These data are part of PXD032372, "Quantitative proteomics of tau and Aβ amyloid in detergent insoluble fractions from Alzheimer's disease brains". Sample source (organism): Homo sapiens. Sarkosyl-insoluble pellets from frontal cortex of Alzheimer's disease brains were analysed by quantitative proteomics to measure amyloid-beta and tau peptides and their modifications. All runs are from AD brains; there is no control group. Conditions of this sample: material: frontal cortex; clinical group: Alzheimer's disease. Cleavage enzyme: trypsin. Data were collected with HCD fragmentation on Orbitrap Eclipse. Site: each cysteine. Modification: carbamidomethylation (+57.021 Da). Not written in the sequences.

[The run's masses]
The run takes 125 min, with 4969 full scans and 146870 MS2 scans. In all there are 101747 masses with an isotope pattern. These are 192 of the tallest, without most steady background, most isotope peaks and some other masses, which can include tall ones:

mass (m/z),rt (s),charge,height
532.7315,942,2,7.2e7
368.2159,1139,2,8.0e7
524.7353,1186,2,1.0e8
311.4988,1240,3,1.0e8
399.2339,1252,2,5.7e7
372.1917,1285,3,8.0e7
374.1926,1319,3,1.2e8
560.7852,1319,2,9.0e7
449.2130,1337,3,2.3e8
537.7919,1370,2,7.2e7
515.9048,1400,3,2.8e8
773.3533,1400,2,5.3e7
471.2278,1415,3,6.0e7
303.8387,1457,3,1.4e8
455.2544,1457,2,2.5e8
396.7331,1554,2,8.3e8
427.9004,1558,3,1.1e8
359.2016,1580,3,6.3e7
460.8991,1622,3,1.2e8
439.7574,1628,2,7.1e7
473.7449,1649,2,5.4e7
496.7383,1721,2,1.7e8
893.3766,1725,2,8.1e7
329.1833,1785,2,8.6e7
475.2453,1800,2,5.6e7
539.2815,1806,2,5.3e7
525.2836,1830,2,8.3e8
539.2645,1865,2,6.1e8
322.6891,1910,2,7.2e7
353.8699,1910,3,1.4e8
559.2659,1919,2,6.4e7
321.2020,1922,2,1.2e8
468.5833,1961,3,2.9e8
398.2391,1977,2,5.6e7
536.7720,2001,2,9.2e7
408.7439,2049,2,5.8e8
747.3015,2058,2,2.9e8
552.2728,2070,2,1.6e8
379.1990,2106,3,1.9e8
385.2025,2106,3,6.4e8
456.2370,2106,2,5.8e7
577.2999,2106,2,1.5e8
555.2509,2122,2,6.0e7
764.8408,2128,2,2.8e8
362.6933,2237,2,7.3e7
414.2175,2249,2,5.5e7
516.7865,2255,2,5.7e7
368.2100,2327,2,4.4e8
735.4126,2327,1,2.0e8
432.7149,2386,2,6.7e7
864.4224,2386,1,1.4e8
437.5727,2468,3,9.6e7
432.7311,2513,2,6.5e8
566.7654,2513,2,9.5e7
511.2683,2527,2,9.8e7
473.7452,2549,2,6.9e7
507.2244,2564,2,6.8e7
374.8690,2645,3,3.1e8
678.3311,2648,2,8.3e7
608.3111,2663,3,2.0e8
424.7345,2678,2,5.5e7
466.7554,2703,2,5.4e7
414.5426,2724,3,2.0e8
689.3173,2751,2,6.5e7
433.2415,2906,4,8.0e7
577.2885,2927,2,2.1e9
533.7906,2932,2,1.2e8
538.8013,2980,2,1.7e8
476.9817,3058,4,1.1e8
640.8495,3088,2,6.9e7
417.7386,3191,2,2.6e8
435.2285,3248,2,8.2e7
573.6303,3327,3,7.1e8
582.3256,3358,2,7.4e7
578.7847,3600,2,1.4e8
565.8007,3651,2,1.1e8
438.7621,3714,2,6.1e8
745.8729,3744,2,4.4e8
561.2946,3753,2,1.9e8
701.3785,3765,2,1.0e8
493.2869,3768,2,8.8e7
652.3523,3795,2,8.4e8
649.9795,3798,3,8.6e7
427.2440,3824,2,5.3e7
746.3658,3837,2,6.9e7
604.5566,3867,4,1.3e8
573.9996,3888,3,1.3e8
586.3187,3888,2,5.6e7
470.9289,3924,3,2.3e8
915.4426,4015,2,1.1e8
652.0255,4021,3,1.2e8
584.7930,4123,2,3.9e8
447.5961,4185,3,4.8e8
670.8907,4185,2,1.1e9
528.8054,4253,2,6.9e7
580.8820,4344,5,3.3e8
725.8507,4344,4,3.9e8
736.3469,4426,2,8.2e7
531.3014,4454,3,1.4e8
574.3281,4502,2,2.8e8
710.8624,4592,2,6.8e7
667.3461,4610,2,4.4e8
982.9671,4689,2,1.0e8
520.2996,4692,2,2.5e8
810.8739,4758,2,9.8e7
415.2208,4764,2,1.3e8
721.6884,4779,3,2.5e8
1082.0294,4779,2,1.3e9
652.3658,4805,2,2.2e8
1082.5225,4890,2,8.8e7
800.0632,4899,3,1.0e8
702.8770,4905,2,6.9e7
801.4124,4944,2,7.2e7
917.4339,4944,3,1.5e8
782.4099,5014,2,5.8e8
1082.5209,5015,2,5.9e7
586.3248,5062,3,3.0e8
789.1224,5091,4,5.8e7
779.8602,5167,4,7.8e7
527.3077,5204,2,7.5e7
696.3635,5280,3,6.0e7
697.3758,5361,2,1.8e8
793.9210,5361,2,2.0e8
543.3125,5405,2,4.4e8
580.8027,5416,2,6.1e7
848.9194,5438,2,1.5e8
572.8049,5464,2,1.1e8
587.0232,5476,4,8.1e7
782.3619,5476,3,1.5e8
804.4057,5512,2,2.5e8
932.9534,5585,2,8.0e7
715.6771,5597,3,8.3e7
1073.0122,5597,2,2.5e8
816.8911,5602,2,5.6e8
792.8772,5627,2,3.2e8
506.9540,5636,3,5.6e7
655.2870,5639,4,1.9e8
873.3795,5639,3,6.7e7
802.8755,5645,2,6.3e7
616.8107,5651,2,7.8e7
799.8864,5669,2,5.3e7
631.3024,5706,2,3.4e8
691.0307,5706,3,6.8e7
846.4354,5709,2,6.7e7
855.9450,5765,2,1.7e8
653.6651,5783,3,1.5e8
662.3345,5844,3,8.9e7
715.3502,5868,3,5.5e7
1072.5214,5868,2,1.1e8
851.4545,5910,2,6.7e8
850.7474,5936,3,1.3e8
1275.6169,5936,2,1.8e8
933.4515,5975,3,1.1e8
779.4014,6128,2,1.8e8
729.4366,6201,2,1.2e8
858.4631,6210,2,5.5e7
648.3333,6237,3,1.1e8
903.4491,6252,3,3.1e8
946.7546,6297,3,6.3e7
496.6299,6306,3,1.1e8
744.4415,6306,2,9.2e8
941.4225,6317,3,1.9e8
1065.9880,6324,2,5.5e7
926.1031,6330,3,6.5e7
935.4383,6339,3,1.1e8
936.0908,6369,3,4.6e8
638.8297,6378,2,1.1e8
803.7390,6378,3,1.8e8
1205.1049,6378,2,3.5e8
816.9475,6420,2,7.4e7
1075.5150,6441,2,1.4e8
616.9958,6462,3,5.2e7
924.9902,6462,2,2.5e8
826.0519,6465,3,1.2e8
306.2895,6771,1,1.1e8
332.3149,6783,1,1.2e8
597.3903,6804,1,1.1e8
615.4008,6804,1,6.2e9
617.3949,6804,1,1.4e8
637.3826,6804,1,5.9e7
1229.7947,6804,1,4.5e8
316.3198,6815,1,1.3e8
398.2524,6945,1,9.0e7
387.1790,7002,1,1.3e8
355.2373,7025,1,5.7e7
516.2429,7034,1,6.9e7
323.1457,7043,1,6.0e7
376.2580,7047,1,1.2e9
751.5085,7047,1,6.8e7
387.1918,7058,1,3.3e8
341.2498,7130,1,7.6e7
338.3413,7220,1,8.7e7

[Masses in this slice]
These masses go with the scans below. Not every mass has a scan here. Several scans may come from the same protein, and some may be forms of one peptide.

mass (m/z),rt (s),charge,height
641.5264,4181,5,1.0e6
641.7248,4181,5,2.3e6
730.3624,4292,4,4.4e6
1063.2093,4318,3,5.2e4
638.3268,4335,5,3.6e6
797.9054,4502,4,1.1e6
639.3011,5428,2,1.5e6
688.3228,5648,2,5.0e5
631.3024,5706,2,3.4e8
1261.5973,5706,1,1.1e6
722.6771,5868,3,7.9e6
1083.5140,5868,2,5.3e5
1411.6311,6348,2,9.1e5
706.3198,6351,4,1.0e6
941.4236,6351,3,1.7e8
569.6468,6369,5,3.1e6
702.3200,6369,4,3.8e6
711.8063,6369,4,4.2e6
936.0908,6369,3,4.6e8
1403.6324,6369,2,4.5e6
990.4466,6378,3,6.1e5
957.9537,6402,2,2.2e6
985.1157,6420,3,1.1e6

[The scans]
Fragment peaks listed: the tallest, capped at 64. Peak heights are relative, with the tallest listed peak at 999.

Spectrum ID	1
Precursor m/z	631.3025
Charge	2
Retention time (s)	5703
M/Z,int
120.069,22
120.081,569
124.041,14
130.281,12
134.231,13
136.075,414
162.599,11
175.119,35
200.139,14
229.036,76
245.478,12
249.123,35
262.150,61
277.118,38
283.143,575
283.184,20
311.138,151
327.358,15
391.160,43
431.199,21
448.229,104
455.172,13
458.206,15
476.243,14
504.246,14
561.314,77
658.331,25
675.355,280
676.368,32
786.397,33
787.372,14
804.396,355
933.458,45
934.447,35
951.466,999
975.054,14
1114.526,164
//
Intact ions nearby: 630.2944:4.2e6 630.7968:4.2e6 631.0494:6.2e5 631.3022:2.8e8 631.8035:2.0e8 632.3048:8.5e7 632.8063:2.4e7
Match: FYFENLWSR (very high, 99%)
Protein: Calcium/calmodulin-dependent protein kinase type II subunit alpha (CAMK2A, Q9UQM7)
Labelled peaks: 951.466 = y7 | 283.143 = a2 | 120.081 = imm F | 136.075 = imm Y | 804.396 = y6 | 675.355 = y5 | 1114.526 = y8 | 311.138 = b2 | 448.229 = y3 | 561.314 = y4 | 262.150 = y2 | 933.458 = y7-H2O | 391.160 = int. FEN | 277.118 = int. FE | 249.123 = int. FE-CO | 934.447 = y7-NH3 | 175.119 = y1 | 658.331 = y5-NH3 | 431.199 = y3-NH3 | 458.206 = b3 | 787.372 = y6-NH3 | 504.246 = int. FENL

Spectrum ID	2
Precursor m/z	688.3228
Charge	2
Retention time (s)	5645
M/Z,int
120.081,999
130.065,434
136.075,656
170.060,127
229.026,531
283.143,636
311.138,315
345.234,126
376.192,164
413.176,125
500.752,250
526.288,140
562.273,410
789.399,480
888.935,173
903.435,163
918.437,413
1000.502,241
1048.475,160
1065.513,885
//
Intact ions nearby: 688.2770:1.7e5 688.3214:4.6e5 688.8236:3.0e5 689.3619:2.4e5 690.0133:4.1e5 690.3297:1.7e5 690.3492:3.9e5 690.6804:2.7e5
Relative to scan 1, this peptide measures about 114.04 Da heavier. Recurring here: that scan's b2. Shifted by that mass: that scan's y2 to 376.192 (y3 here), y3 to 562.273 (y4 here), y5 to 789.399 (y6 here), y6 to 918.437 (y7 here), y7 to 1065.513 (y8 here).
Match: FYFENLWSRN (very high, 99%)
Protein: Calcium/calmodulin-dependent protein kinase type II subunit alpha (CAMK2A, Q9UQM7)
Labelled peaks: 120.081 = imm F | 1065.513 = y8 | 136.075 = imm Y | 283.143 = a2 | 789.399 = y6 | 918.437 = y7 | 562.273 = y4 | 311.138 = b2 | 376.192 = y3 | 1048.475 = y8-NH3

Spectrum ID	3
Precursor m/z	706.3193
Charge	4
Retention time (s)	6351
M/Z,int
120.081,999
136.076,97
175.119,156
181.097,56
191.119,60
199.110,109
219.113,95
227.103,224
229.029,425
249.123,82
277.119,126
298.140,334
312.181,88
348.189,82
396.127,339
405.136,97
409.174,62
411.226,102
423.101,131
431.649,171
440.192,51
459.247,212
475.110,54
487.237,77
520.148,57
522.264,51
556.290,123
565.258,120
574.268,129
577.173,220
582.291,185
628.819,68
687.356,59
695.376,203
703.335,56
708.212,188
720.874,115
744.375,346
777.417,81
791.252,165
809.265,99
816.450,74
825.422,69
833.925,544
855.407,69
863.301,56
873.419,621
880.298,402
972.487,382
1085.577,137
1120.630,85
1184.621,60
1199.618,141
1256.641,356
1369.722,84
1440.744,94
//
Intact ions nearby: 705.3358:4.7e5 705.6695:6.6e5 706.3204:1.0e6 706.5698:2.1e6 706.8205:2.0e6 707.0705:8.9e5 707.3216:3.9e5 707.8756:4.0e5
Match: M[Oxidation]CDPGMTAFEPEALGNLVEGLDFHR (very high, 99%)
Protein: Calcium/calmodulin-dependent protein kinase type II subunit alpha (CAMK2A, Q9UQM7)
Labelled peaks: 120.081 = imm F | 873.419 = y7 | 833.925 = y15++ | 880.298 = b8 | 972.487 = y8 | 1256.641 = y11 | 744.375 = y6 | 298.140 = int. PEA | 227.103 = int. EP | 577.173 = b5 | 459.247 = y3 | 708.212 = b6 | 582.291 = int. PEALGN | 791.252 = b7-H2O | 175.119 = y1 | 1199.618 = y10 | 1085.577 = y9 | 423.101 = b3 | 574.268 = y4 | 277.119 = int. FE | 556.290 = y15+++ | 720.874 = y13++ | 411.226 = int. PEAL | 809.265 = b7 | 219.113 = int. AF | 1440.744 = y13 | 312.181 = y2 | 1369.722 = y12 | 249.123 = int. FE-CO | 825.422 = y15-NH3++ | 855.407 = y7-H2O | 628.819 = y11++ | 191.119 = int. AF-CO | 687.356 = y5 | 520.148 = b4

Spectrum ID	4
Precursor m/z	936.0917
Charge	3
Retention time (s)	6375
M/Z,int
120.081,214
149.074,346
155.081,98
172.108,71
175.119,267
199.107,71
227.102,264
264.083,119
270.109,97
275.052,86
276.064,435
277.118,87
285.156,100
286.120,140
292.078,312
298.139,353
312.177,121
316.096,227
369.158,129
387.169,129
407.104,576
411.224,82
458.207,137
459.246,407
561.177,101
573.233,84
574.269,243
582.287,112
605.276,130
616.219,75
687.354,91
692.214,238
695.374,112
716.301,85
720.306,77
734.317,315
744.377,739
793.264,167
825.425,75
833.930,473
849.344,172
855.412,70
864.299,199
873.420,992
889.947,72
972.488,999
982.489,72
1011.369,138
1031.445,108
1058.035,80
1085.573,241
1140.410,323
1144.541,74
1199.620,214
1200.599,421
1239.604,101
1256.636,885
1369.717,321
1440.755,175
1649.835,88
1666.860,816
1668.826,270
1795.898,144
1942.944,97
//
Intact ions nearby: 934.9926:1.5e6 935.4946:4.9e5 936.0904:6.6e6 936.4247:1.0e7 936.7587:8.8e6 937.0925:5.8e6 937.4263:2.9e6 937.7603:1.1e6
Against scan 3, the neutral mass is about 15.99 Da lighter. Recurring here: that scan's y7, y8, y9, y10, y11, y12, y13 and y15++. Shifted by that mass: scan 3's b3 to 407.104, b5 to 561.177, b6 to 692.214, b7 to 793.264, b8 to 864.299.
Match: MCDPGMTAFEPEALGNLVEGLDFHR (very high, 99%)
Protein: Calcium/calmodulin-dependent protein kinase type II subunit alpha (CAMK2A, Q9UQM7)
Labelled peaks: 972.488 = y8 | 873.420 = y7 | 1256.636 = y11 | 1666.860 = y15 | 744.377 = y6 | 407.104 = b3 | 833.930 = y15++ | 276.064 = int. CD | 459.246 = y3 | 298.139 = int. PEA | 1140.410 = b10 | 1369.717 = y12 | 292.078 = b2 | 175.119 = y1 | 227.102 = int. EP | 574.269 = y4 | 1085.573 = y9 | 692.214 = b6 | 1199.620 = y10 | 120.081 = imm F | 864.299 = b8 | 1440.755 = y13 | 793.264 = b7 | 1795.898 = y16 | 286.120 = int. PGM | 1011.369 = b9 | 458.207 = int. PGMTA | 605.276 = int. PGMTAF | 387.169 = int. PGMT | 312.177 = y2 | 264.083 = a2 | 582.287 = int. PEALGN | 561.177 = b5 | 1239.604 = y11-NH3 | 285.156 = int. LGN | 155.081 = int. PG | 270.109 = int. DPG | 1942.944 = y17 | 687.354 = y5 | 1649.835 = y15-NH3 | 277.118 = int. FE | 411.224 = int. PEAL | 1058.035 = y19++ | 825.425 = y15-NH3++ | 889.947 = y16-NH3++ | 199.107 = int. EP-CO | 855.412 = y7-H2O

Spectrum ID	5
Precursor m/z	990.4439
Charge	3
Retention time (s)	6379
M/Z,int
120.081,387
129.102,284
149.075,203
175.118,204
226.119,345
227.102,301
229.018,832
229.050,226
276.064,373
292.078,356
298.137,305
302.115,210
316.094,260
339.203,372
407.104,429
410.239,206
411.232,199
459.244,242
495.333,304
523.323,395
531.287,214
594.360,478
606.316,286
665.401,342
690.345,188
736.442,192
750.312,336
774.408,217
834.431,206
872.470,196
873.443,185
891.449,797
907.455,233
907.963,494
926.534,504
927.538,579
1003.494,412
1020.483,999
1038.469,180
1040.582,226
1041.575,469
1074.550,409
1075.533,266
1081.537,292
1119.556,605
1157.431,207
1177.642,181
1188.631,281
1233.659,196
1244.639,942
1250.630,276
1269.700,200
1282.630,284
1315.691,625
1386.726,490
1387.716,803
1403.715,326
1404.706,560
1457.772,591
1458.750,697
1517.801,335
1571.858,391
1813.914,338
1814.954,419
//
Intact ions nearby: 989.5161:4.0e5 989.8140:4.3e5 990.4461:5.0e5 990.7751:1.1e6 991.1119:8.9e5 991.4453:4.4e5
Relative to scan 3, this peptide measures about 147.06 Da heavier. Shifted by that mass: scan 3's y2 to 459.244 (y3 here), y3 to 606.316 (y4 here), y5 to 834.431 (y6 here), y6 to 891.449 (y7 here), y7 to 1020.483 (y8 here).
Match: MCDP[Oxidation]GMTAFEPEALGNLVEGLDFHRF (low, 55%); else MCDPGM[Oxidation]TAFEPEALGNLVEGLDFHRF (very low, 35%)
Too few site-determining ions to place the modification firmly.
Protein: Calcium/calmodulin-dependent protein kinase type II subunit alpha (CAMK2A, Q9UQM7)
Labelled peaks, assuming the first: 1020.483 = y8 | 891.449 = y7 | 1119.556 = y9 | 907.963 = y16++ isotope | 407.104 = b3 | 120.081 = imm F | 292.078 = b2 | 1813.914 = y16 | 1403.715 = y12 | 298.137 = int. PEA | 606.316 = y4 | 459.244 = y3 | 907.455 = y16++ | 302.115 = int. P[Oxidation]GM | 834.431 = y6 | 873.443 = y7-H2O

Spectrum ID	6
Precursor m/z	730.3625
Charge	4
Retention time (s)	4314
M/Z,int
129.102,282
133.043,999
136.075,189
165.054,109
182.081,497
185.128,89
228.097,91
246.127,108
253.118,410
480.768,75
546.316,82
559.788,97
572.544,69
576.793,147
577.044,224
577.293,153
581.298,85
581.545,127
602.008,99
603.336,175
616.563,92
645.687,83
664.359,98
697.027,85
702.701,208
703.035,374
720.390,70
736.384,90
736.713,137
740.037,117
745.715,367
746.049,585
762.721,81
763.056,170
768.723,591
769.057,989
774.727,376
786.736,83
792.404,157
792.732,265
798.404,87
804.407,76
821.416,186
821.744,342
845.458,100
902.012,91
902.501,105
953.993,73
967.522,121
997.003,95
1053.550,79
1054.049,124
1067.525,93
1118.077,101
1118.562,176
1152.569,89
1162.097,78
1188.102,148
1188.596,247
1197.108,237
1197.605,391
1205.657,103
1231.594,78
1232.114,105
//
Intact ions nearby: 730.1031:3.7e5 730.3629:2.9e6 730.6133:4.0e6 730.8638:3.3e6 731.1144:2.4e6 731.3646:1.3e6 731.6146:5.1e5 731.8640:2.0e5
Match: NSKPVHTTILNPHIHLMGDESACIAY (very high, 99%)
Protein: Calcium/calmodulin-dependent protein kinase type II subunit alpha (CAMK2A, Q9UQM7)
Labelled peaks: 133.043 = imm C(cam) | 746.049 = b20+++ isotope | 182.081 = y1 | 253.118 = y2 | 1197.605 = b22++ isotope | 774.727 = b21+++ | 703.035 = b19+++ isotope | 745.715 = b20+++ | 1188.596 = b22-NH3++ | 1197.108 = b22++ | 702.701 = b19+++ | 136.075 = imm Y | 603.336 = b11++ | 1188.102 = b22-H2O++ | 1054.049 = b19++ isotope | 967.522 = b17++ | 1205.657 = b11 | 1118.077 = b20++ | 845.458 = b15++ | 664.359 = b18+++ | 902.012 = b16++ | 1152.569 = b21-H2O++ | 798.404 = b22+++ | 546.316 = b10++ | 1053.550 = b19++ | 480.768 = b9-H2O++ | 720.390 = b13++

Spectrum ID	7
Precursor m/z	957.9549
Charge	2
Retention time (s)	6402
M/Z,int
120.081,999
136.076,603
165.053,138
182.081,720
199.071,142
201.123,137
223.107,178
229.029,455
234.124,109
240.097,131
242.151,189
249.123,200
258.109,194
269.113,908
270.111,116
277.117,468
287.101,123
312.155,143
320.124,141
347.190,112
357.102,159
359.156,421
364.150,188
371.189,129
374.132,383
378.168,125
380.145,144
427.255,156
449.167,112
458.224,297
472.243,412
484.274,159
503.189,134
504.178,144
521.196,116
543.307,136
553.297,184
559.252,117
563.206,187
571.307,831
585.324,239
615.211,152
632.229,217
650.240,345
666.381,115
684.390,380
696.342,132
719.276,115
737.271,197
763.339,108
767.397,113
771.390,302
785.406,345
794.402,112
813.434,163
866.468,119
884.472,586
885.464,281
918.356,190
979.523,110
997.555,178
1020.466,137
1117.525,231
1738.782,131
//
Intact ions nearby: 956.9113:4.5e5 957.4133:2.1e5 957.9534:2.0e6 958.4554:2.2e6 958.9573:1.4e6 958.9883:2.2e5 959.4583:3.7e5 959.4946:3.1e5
Match: VTEQLIEAISNGDFESY (very high, 99%)
Protein: Calcium/calmodulin-dependent protein kinase type II subunit alpha (CAMK2A, Q9UQM7)
Labelled peaks: 120.081 = imm F | 269.113 = y2 | 571.307 = b5 | 182.081 = y1 | 136.076 = imm Y | 884.472 = b8 | 277.117 = int. FE | 359.156 = int. TEQ | 472.243 = int. TEQL | 374.132 = int. SNGD | 684.390 = b6 | 458.224 = b4 | 249.123 = int. FE-CO | 258.109 = int. EQ | 242.151 = int. QL | 364.150 = int. FES | 553.297 = b5-H2O | 997.555 = b9 | 813.434 = b7 | 484.274 = int. EQLI | 427.255 = int. LIEA | 380.145 = y3-H2O | 312.155 = b3-H2O | 320.124 = int. GDF | 201.123 = b2 | 240.097 = int. EQ-H2O | 371.189 = int. EQL | 866.468 = b8-H2O | 666.381 = b6-H2O | 449.167 = int. GDFE

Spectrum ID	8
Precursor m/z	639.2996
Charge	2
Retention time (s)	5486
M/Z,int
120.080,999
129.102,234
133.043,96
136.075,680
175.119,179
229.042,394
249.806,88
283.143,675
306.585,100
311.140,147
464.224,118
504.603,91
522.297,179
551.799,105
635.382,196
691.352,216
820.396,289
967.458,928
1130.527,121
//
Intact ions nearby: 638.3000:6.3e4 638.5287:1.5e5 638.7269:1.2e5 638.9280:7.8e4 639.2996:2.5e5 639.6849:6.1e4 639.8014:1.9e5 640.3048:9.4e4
Against scan 1, the neutral mass is about 15.99 Da heavier. Shared peaks include scan 1's b2 and y1. Moved by the same mass: scan 1's y3 to 464.224, y5 to 691.352, y6 to 820.396, y7 to 967.458, y8 to 1130.527.
Match: FYFENLW[Oxidation]SR (moderate, 75%)
Protein: Calcium/calmodulin-dependent protein kinase type II subunit alpha (CAMK2A, Q9UQM7), if the peptide is right
Labelled peaks: 120.080 = imm F | 967.458 = y7 | 136.075 = imm Y | 283.143 = a2 | 820.396 = y6 | 691.352 = y5 | 175.119 = y1 | 311.140 = b2 | 1130.527 = y8 | 464.224 = y3

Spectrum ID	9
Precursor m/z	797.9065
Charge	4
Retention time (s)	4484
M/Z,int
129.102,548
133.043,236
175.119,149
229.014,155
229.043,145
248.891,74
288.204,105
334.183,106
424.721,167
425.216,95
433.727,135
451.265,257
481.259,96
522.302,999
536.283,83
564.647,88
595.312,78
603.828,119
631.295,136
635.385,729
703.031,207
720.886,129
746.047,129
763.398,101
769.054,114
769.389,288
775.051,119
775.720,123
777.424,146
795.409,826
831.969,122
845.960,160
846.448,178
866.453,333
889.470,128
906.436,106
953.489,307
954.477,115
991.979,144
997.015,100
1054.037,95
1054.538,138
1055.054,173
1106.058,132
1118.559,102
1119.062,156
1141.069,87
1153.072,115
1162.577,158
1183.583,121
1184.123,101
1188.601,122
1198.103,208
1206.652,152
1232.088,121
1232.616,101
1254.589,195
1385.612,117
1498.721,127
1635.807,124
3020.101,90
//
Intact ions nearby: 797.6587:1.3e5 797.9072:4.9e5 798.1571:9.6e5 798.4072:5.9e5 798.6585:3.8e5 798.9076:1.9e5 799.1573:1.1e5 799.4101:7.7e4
Match: NSKPVHTTILN[Deamidated]PHIHLMGDESACIAYIR (moderate, 80%); else N[Deamidated]SKPVHTTILNPHIHLMGDESACIAYIR (very low, 15%)
Too few site-determining ions to place the modification firmly.
Protein: Calcium/calmodulin-dependent protein kinase type II subunit alpha (CAMK2A, Q9UQM7)
Labelled peaks, assuming the first: 522.302 = y4 | 795.409 = y6 | 635.385 = y5 | 866.453 = y7 | 953.489 = y8 | 769.389 = y27++++ | 451.265 = y3 | 133.043 = imm C(cam) | 703.031 = b19+++ | 1254.589 = y11 | 424.721 = b8-NH3++ | 845.960 = b15++ | 1162.577 = y20++ | 1119.062 = b20++ isotope | 1206.652 = b11 | 175.119 = y1 | 777.424 = b14++ | 991.979 = y17++ | 1054.538 = b19++ isotope | 433.727 = y7++ | 1106.058 = y19++ | 720.886 = b13++ | 746.047 = b20+++ | 1498.721 = y13 | 1188.601 = b22-H2O++ | 775.051 = b21+++ | 603.828 = b11++ | 1385.612 = y12 | 1153.072 = b21-H2O++ | 288.204 = y2 | 1118.559 = b20++ | 481.259 = b9-NH3++ | 425.216 = y7-NH3++ | 1054.037 = b19++ | 536.283 = int. PVHTT | 595.312 = b11-NH3++

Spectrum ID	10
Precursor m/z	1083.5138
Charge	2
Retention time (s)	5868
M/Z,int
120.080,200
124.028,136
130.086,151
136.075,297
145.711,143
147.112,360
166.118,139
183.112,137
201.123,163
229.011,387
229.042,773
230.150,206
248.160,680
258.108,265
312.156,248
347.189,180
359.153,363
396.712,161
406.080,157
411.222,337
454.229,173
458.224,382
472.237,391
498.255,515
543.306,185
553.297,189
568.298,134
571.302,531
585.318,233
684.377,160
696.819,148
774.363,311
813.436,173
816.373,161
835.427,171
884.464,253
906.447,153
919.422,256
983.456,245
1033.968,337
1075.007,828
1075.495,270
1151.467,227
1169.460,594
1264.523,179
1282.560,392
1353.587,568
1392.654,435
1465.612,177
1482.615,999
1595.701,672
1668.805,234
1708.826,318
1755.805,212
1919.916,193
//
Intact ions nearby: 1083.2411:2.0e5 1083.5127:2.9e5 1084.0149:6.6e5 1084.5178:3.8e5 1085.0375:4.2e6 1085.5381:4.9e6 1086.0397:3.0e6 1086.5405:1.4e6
Compared with scan 7, this peptide measures about 251.12 Da heavier. Shared peaks include scan 7's b2, b4, b5, b7 and b8.
Match: VTEQLIEAISNGDFESYTK with a sodium ion in place of a proton (+21.982 Da) (unlocalised) (high, 90%)
Protein: Calcium/calmodulin-dependent protein kinase type II subunit alpha (CAMK2A, Q9UQM7)
Labelled peaks: 1482.615 = y13 | 1075.007 = precursor-NH3++ | 248.160 = y2 | 1595.701 = y14 | 1169.460 = y10 | 1353.587 = y12 | 571.302 = b5 | 498.255 = y4 | 1392.654 = b13 | 1282.560 = y11 | 472.237 = int. TEQL | 458.224 = b4 | 359.153 = int. TEQ | 147.112 = y1 | 411.222 = y3 | 1033.968 = y18++ | 1708.826 = y15 | 774.363 = y6 | 136.075 = imm Y | 258.108 = int. EQ | 884.464 = b8 | 312.156 = b3-H2O | 983.456 = y17++ | 1668.805 = b15 | 1151.467 = y10-H2O | 1755.805 = b16 | 230.150 = y2-H2O | 120.080 = imm F | 553.297 = b5-H2O | 1264.523 = y11-H2O | 1465.612 = y13-NH3 | 813.436 = b7 | 201.123 = b2 | 130.086 = y1-NH3 | 183.112 = b2-H2O

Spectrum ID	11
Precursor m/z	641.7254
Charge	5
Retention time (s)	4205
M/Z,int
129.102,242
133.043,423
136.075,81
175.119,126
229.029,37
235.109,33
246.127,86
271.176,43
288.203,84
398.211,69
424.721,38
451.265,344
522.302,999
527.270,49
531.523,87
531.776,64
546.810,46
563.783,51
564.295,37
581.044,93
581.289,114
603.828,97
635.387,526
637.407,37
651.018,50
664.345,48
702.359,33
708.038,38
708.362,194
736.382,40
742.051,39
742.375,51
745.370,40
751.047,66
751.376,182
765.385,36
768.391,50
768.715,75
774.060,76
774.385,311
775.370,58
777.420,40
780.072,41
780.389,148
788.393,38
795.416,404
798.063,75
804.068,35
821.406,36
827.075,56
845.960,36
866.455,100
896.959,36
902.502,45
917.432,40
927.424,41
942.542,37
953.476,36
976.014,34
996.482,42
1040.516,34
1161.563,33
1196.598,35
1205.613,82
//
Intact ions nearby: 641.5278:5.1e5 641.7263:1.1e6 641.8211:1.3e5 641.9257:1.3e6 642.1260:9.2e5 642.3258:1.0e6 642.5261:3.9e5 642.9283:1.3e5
Match: N[Deamidated]SKPVHTTILNPHIHLM[Oxidation]GDESACIAYIR (high, 95%)
Protein: Calcium/calmodulin-dependent protein kinase type II subunit alpha (CAMK2A, Q9UQM7)
Labelled peaks: 522.302 = y4 | 635.387 = y5 | 133.043 = imm C(cam) | 795.416 = y6 | 451.265 = y3 | 708.362 = b19+++ | 751.376 = b20+++ | 780.389 = b21+++ | 175.119 = y1 | 866.455 = y7 | 603.828 = b11++ | 288.203 = y2 | 1205.613 = b22++ | 136.075 = imm Y | 398.211 = y6++ | 651.018 = b17+++ | 664.345 = b6 | 546.810 = b10++ | 902.502 = b16++ | 271.176 = y2-NH3 | 777.420 = b14++ | 424.721 = b8-H2O++ | 564.295 = b15+++ | 953.476 = y8 | 765.385 = b7 | 845.960 = b15++ | 804.068 = b22+++ | 1196.598 = b22-H2O++ | 976.014 = b17++ | 1161.563 = b21-NH3++ | 235.109 = int. AY

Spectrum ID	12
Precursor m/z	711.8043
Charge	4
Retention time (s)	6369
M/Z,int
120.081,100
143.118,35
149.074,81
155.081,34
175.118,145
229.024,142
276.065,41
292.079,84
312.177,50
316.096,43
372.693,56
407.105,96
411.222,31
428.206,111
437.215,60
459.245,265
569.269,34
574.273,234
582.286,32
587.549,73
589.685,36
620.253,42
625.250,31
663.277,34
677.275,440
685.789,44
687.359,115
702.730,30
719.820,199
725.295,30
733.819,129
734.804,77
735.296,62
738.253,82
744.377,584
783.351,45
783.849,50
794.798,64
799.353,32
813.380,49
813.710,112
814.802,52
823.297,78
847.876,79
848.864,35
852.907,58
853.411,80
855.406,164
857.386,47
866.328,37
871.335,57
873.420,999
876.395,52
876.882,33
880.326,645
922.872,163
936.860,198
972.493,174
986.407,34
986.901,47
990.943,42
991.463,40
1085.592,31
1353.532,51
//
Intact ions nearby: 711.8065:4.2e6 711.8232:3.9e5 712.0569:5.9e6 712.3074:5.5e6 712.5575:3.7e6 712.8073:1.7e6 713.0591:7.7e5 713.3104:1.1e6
Relative to scan 4, the neutral mass is about 37.93 Da heavier. The peaks in common include that scan's y2, y3, y4, y5, y6, y7, y8 and y9.
Match: MCDPGMTAFEPEALGNLVEGLDFHR, carrying a calcium ion in place of two protons (+37.947 Da) at an undetermined site (high, 90%)
Protein: Calcium/calmodulin-dependent protein kinase type II subunit alpha (CAMK2A, Q9UQM7)
Labelled peaks: 873.420 = y7 | 744.377 = y6 | 459.245 = y3 | 574.273 = y4 | 972.493 = y8 | 855.406 = y7-H2O | 175.118 = y1 | 687.359 = y5 | 813.710 = y22+++ isotope | 428.206 = y7-H2O++ | 120.081 = imm F | 407.105 = b3 | 292.079 = b2 | 437.215 = y7++ | 372.693 = y6++ | 312.177 = y2 | 813.380 = y22+++ | 990.943 = y17++ | 276.065 = int. CD | 155.081 = int. PG | 582.286 = int. PEALGN | 1085.592 = y9 | 411.222 = int. PEAL

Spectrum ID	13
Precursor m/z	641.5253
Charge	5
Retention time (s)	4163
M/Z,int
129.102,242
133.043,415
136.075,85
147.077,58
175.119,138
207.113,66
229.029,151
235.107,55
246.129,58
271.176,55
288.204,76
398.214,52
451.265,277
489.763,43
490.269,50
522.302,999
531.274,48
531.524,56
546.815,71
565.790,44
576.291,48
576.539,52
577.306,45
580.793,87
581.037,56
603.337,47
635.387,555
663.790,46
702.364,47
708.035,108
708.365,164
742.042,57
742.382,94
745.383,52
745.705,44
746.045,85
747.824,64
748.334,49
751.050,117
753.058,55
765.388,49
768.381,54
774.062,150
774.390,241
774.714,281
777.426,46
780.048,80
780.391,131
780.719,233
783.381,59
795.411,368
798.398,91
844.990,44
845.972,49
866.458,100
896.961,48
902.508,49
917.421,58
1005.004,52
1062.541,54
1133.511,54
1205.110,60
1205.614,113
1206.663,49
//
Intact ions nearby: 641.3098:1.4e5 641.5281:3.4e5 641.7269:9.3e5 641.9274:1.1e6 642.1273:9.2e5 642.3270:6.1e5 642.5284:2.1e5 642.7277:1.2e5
Against scan 11, the neutral mass is about 1.00 Da lighter. Shared peaks include scan 11's y1, y2, y3, y4, y5, y6, y6++ and y7. Shifted by that mass, divided by the ion's charge: scan 11's b11++ to 603.337, b19+++ to 708.035, b20+++ to 751.050, b21+++ to 780.048, b22++ to 1205.110.
Match: NSKPVHTTILNPHIHLM[Oxidation]GDESACIAYIR (high, 90%)
Protein: Calcium/calmodulin-dependent protein kinase type II subunit alpha (CAMK2A, Q9UQM7)
Labelled peaks: 522.302 = y4 | 635.387 = y5 | 133.043 = imm C(cam) | 795.411 = y6 | 451.265 = y3 | 780.719 = y20+++ isotope | 708.365 = b19+++ isotope | 175.119 = y1 | 780.391 = y20+++ | 751.050 = b20+++ | 1205.614 = b22++ isotope | 708.035 = b19+++ | 866.458 = y7 | 136.075 = imm Y | 780.048 = b21+++ | 288.204 = y2 | 207.113 = int. AY-CO | 1205.110 = b22++ | 235.107 = int. AY | 271.176 = y2-NH3 | 745.383 = int. PHIHLM[Oxidation] | 398.214 = y6++ | 490.269 = b9++ isotope | 603.337 = b11++ | 489.763 = b9++

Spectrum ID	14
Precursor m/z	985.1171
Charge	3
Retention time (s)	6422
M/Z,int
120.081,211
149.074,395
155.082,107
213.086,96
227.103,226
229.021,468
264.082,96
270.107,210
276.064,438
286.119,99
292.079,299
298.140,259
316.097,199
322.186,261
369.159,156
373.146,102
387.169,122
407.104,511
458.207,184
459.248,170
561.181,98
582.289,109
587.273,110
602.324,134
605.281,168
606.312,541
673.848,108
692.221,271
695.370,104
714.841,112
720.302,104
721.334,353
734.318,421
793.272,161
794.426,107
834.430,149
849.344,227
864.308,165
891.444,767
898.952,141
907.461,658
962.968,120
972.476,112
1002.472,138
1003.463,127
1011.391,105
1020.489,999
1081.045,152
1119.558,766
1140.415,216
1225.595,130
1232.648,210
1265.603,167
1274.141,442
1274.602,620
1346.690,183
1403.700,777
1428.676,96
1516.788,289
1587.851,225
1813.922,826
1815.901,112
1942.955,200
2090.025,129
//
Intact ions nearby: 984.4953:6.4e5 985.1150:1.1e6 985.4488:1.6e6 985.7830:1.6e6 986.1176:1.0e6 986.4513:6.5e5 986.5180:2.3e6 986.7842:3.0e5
Relative to scan 4, this peptide measures about 147.08 Da heavier. The peaks in common include scan 4's b2, b3, b5, b6, b7, b8, b9 and b10. Moved by the same mass: that scan's y1 to 322.186 (y2 here), y2 to 459.248 (y3 here), y3 to 606.312 (y4 here), y4 to 721.334 (y5 here), y5 to 834.430 (y6 here).
Match: MCDPGMTAFEPEALGNLVEGLDFHRF (very high, 99%)
Protein: Calcium/calmodulin-dependent protein kinase type II subunit alpha (CAMK2A, Q9UQM7)
Labelled peaks: 1020.489 = y8 | 1813.922 = y16 | 1403.700 = y12 | 891.444 = y7 | 1119.558 = y9 | 907.461 = y16++ | 606.312 = y4 | 407.104 = b3 | 1274.141 = y23++ | 276.064 = int. CD | 721.334 = y5 | 292.079 = b2 | 1516.788 = y13 | 692.221 = b6 | 322.186 = y2 | 298.140 = int. PEA | 227.103 = int. EP | 1587.851 = y14 | 1140.415 = b10 | 120.081 = imm F | 270.107 = int. DPG | 1232.648 = y10 | 1942.955 = y17 | 458.207 = int. PGMTA | 1346.690 = y11 | 459.248 = y3 | 1265.603 = y23-NH3++ | 864.308 = b8 | 793.272 = b7 | 1081.045 = y19++ | 834.430 = y6 | 898.952 = y16-NH3++ | 1002.472 = y8-H2O | 1225.595 = y22++ | 2090.025 = y18 | 1003.463 = y8-NH3 | 387.169 = int. PGMT | 962.968 = y17-H2O++ | 582.289 = int. PEALGN | 673.848 = y11++ | 794.426 = y14++ | 155.082 = int. PG | 1011.391 = b9 | 561.181 = b5 | 264.082 = a2 | 213.086 = int. DP

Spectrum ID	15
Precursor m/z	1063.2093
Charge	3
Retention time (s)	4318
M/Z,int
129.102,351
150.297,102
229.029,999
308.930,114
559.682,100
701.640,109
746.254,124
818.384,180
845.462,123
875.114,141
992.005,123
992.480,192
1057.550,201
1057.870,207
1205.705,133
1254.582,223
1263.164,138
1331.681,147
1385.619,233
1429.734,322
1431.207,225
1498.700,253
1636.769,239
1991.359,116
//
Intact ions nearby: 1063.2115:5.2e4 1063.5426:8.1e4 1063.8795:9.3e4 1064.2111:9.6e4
Match: NSKPVHTTILNPHIHLMGDESACIAYIR (low, 60%)
Protein: Calcium/calmodulin-dependent protein kinase type II subunit alpha (CAMK2A, Q9UQM7), if the peptide is right
Labelled peaks: 1429.734 = y25++ | 1498.700 = y13 | 1385.619 = y12 | 1254.582 = y11 | 818.384 = y14++ | 1331.681 = y23++ | 845.462 = b15++

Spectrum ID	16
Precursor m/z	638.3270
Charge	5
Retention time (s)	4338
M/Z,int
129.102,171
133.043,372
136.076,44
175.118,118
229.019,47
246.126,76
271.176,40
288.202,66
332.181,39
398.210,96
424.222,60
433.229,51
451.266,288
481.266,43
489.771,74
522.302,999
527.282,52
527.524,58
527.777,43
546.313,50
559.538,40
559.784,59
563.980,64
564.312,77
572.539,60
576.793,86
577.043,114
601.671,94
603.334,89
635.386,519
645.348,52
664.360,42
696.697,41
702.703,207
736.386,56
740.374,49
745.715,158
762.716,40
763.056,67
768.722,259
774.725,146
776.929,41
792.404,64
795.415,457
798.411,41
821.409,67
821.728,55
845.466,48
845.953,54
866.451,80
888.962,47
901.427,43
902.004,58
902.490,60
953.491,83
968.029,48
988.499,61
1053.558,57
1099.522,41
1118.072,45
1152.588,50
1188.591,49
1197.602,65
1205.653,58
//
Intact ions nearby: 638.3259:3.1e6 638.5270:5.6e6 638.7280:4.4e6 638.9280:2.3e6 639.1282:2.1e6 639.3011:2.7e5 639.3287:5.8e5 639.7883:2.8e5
Against scan 13, the neutral mass is about 15.99 Da lighter. Shared peaks include scan 13's y1, y2, y3, y4, y5, y6, y6++ and y7. Shifted by that mass, divided by the ion's charge: scan 13's b19+++ to 702.703, b20+++ to 745.715, b21+++ to 774.725.
Match: NSKPVHTTILNPHIHLMGDESACIAYIR (very high, 99%)
Protein: Calcium/calmodulin-dependent protein kinase type II subunit alpha (CAMK2A, Q9UQM7)
Labelled peaks: 522.302 = y4 | 635.386 = y5 | 795.415 = y6 | 133.043 = imm C(cam) | 451.266 = y3 | 702.703 = b19+++ | 745.715 = b20+++ | 774.725 = b21+++ | 175.118 = y1 | 398.210 = y6++ | 601.671 = b16+++ | 603.334 = b11++ | 953.491 = y8 | 866.451 = y7 | 564.312 = b15+++ isotope | 489.771 = b9++ | 288.202 = y2 | 563.980 = b15+++ | 424.222 = b8-H2O++ | 902.004 = b16++ | 1205.653 = b11 | 645.348 = b17+++ | 433.229 = b8++ | 1152.588 = b21-H2O++ | 546.313 = b10++ | 1188.591 = b22-NH3++ | 845.466 = b15++ | 1118.072 = b20++ | 136.076 = imm Y | 664.360 = b18+++ | 776.929 = b14++ | 798.411 = b22+++ | 271.176 = y2-NH3 | 332.181 = b6++

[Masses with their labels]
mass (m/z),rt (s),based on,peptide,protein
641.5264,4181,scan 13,NSKPVHTTILNPHIHLM[Oxidation]GDESACIAYIR,CAMK2A
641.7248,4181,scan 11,N[Deamidated]SKPVHTTILNPHIHLM[Oxidation]GDESACIAYIR,CAMK2A
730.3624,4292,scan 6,NSKPVHTTILNPHIHLMGDESACIAY,CAMK2A
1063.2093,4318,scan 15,NSKPVHTTILNPHIHLMGDESACIAYIR (uncertain),"CAMK2A, if the peptide is right"
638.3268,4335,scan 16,NSKPVHTTILNPHIHLMGDESACIAYIR,CAMK2A
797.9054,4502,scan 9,NSKPVHTTILN[Deamidated]PHIHLMGDESACIAYIR (site uncertain),CAMK2A
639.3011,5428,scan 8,FYFENLW[Oxidation]SR (uncertain),"CAMK2A, if the peptide is right"
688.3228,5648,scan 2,FYFENLWSRN,CAMK2A
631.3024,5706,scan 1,FYFENLWSR,CAMK2A
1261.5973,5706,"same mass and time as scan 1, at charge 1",FYFENLWSR,CAMK2A
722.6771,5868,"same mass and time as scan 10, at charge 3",VTEQLIEAISNGDFESYTK with a sodium ion in place of a proton (+21.982 Da) (unlocalised),CAMK2A
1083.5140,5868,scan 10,"VTEQLIEAISNGDFESYTK plus a sodium ion in place of a proton (+21.982 Da), site not determined",CAMK2A
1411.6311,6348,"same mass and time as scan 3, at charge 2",M[Oxidation]CDPGMTAFEPEALGNLVEGLDFHR,CAMK2A
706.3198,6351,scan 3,M[Oxidation]CDPGMTAFEPEALGNLVEGLDFHR,CAMK2A
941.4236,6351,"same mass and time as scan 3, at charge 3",M[Oxidation]CDPGMTAFEPEALGNLVEGLDFHR,CAMK2A
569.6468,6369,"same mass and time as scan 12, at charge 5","MCDPGMTAFEPEALGNLVEGLDFHR, carrying a calcium ion in place of two protons (+37.947 Da) at an undetermined site",CAMK2A
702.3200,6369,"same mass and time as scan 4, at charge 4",MCDPGMTAFEPEALGNLVEGLDFHR,CAMK2A
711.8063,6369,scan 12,"MCDPGMTAFEPEALGNLVEGLDFHR, carrying a calcium ion in place of two protons (+37.947 Da) at an undetermined site",CAMK2A
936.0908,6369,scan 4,MCDPGMTAFEPEALGNLVEGLDFHR,CAMK2A
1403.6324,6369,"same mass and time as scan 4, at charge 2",MCDPGMTAFEPEALGNLVEGLDFHR,CAMK2A
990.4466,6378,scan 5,MCDP[Oxidation]GMTAFEPEALGNLVEGLDFHRF (site uncertain),CAMK2A
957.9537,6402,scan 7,VTEQLIEAISNGDFESY,CAMK2A
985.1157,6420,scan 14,MCDPGMTAFEPEALGNLVEGLDFHRF,CAMK2A

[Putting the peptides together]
- Scans 1, 2, 3, 4, 5, 6, 7, 9, 10, 11, 12, 13, 14 and 16: 8 peptides of Calcium/calmodulin-dependent protein kinase type II subunit alpha (CAMK2A, Q9UQM7). These scans cover residues 353-433 of its 478 residues. Scans 8 and 15 may belong here too.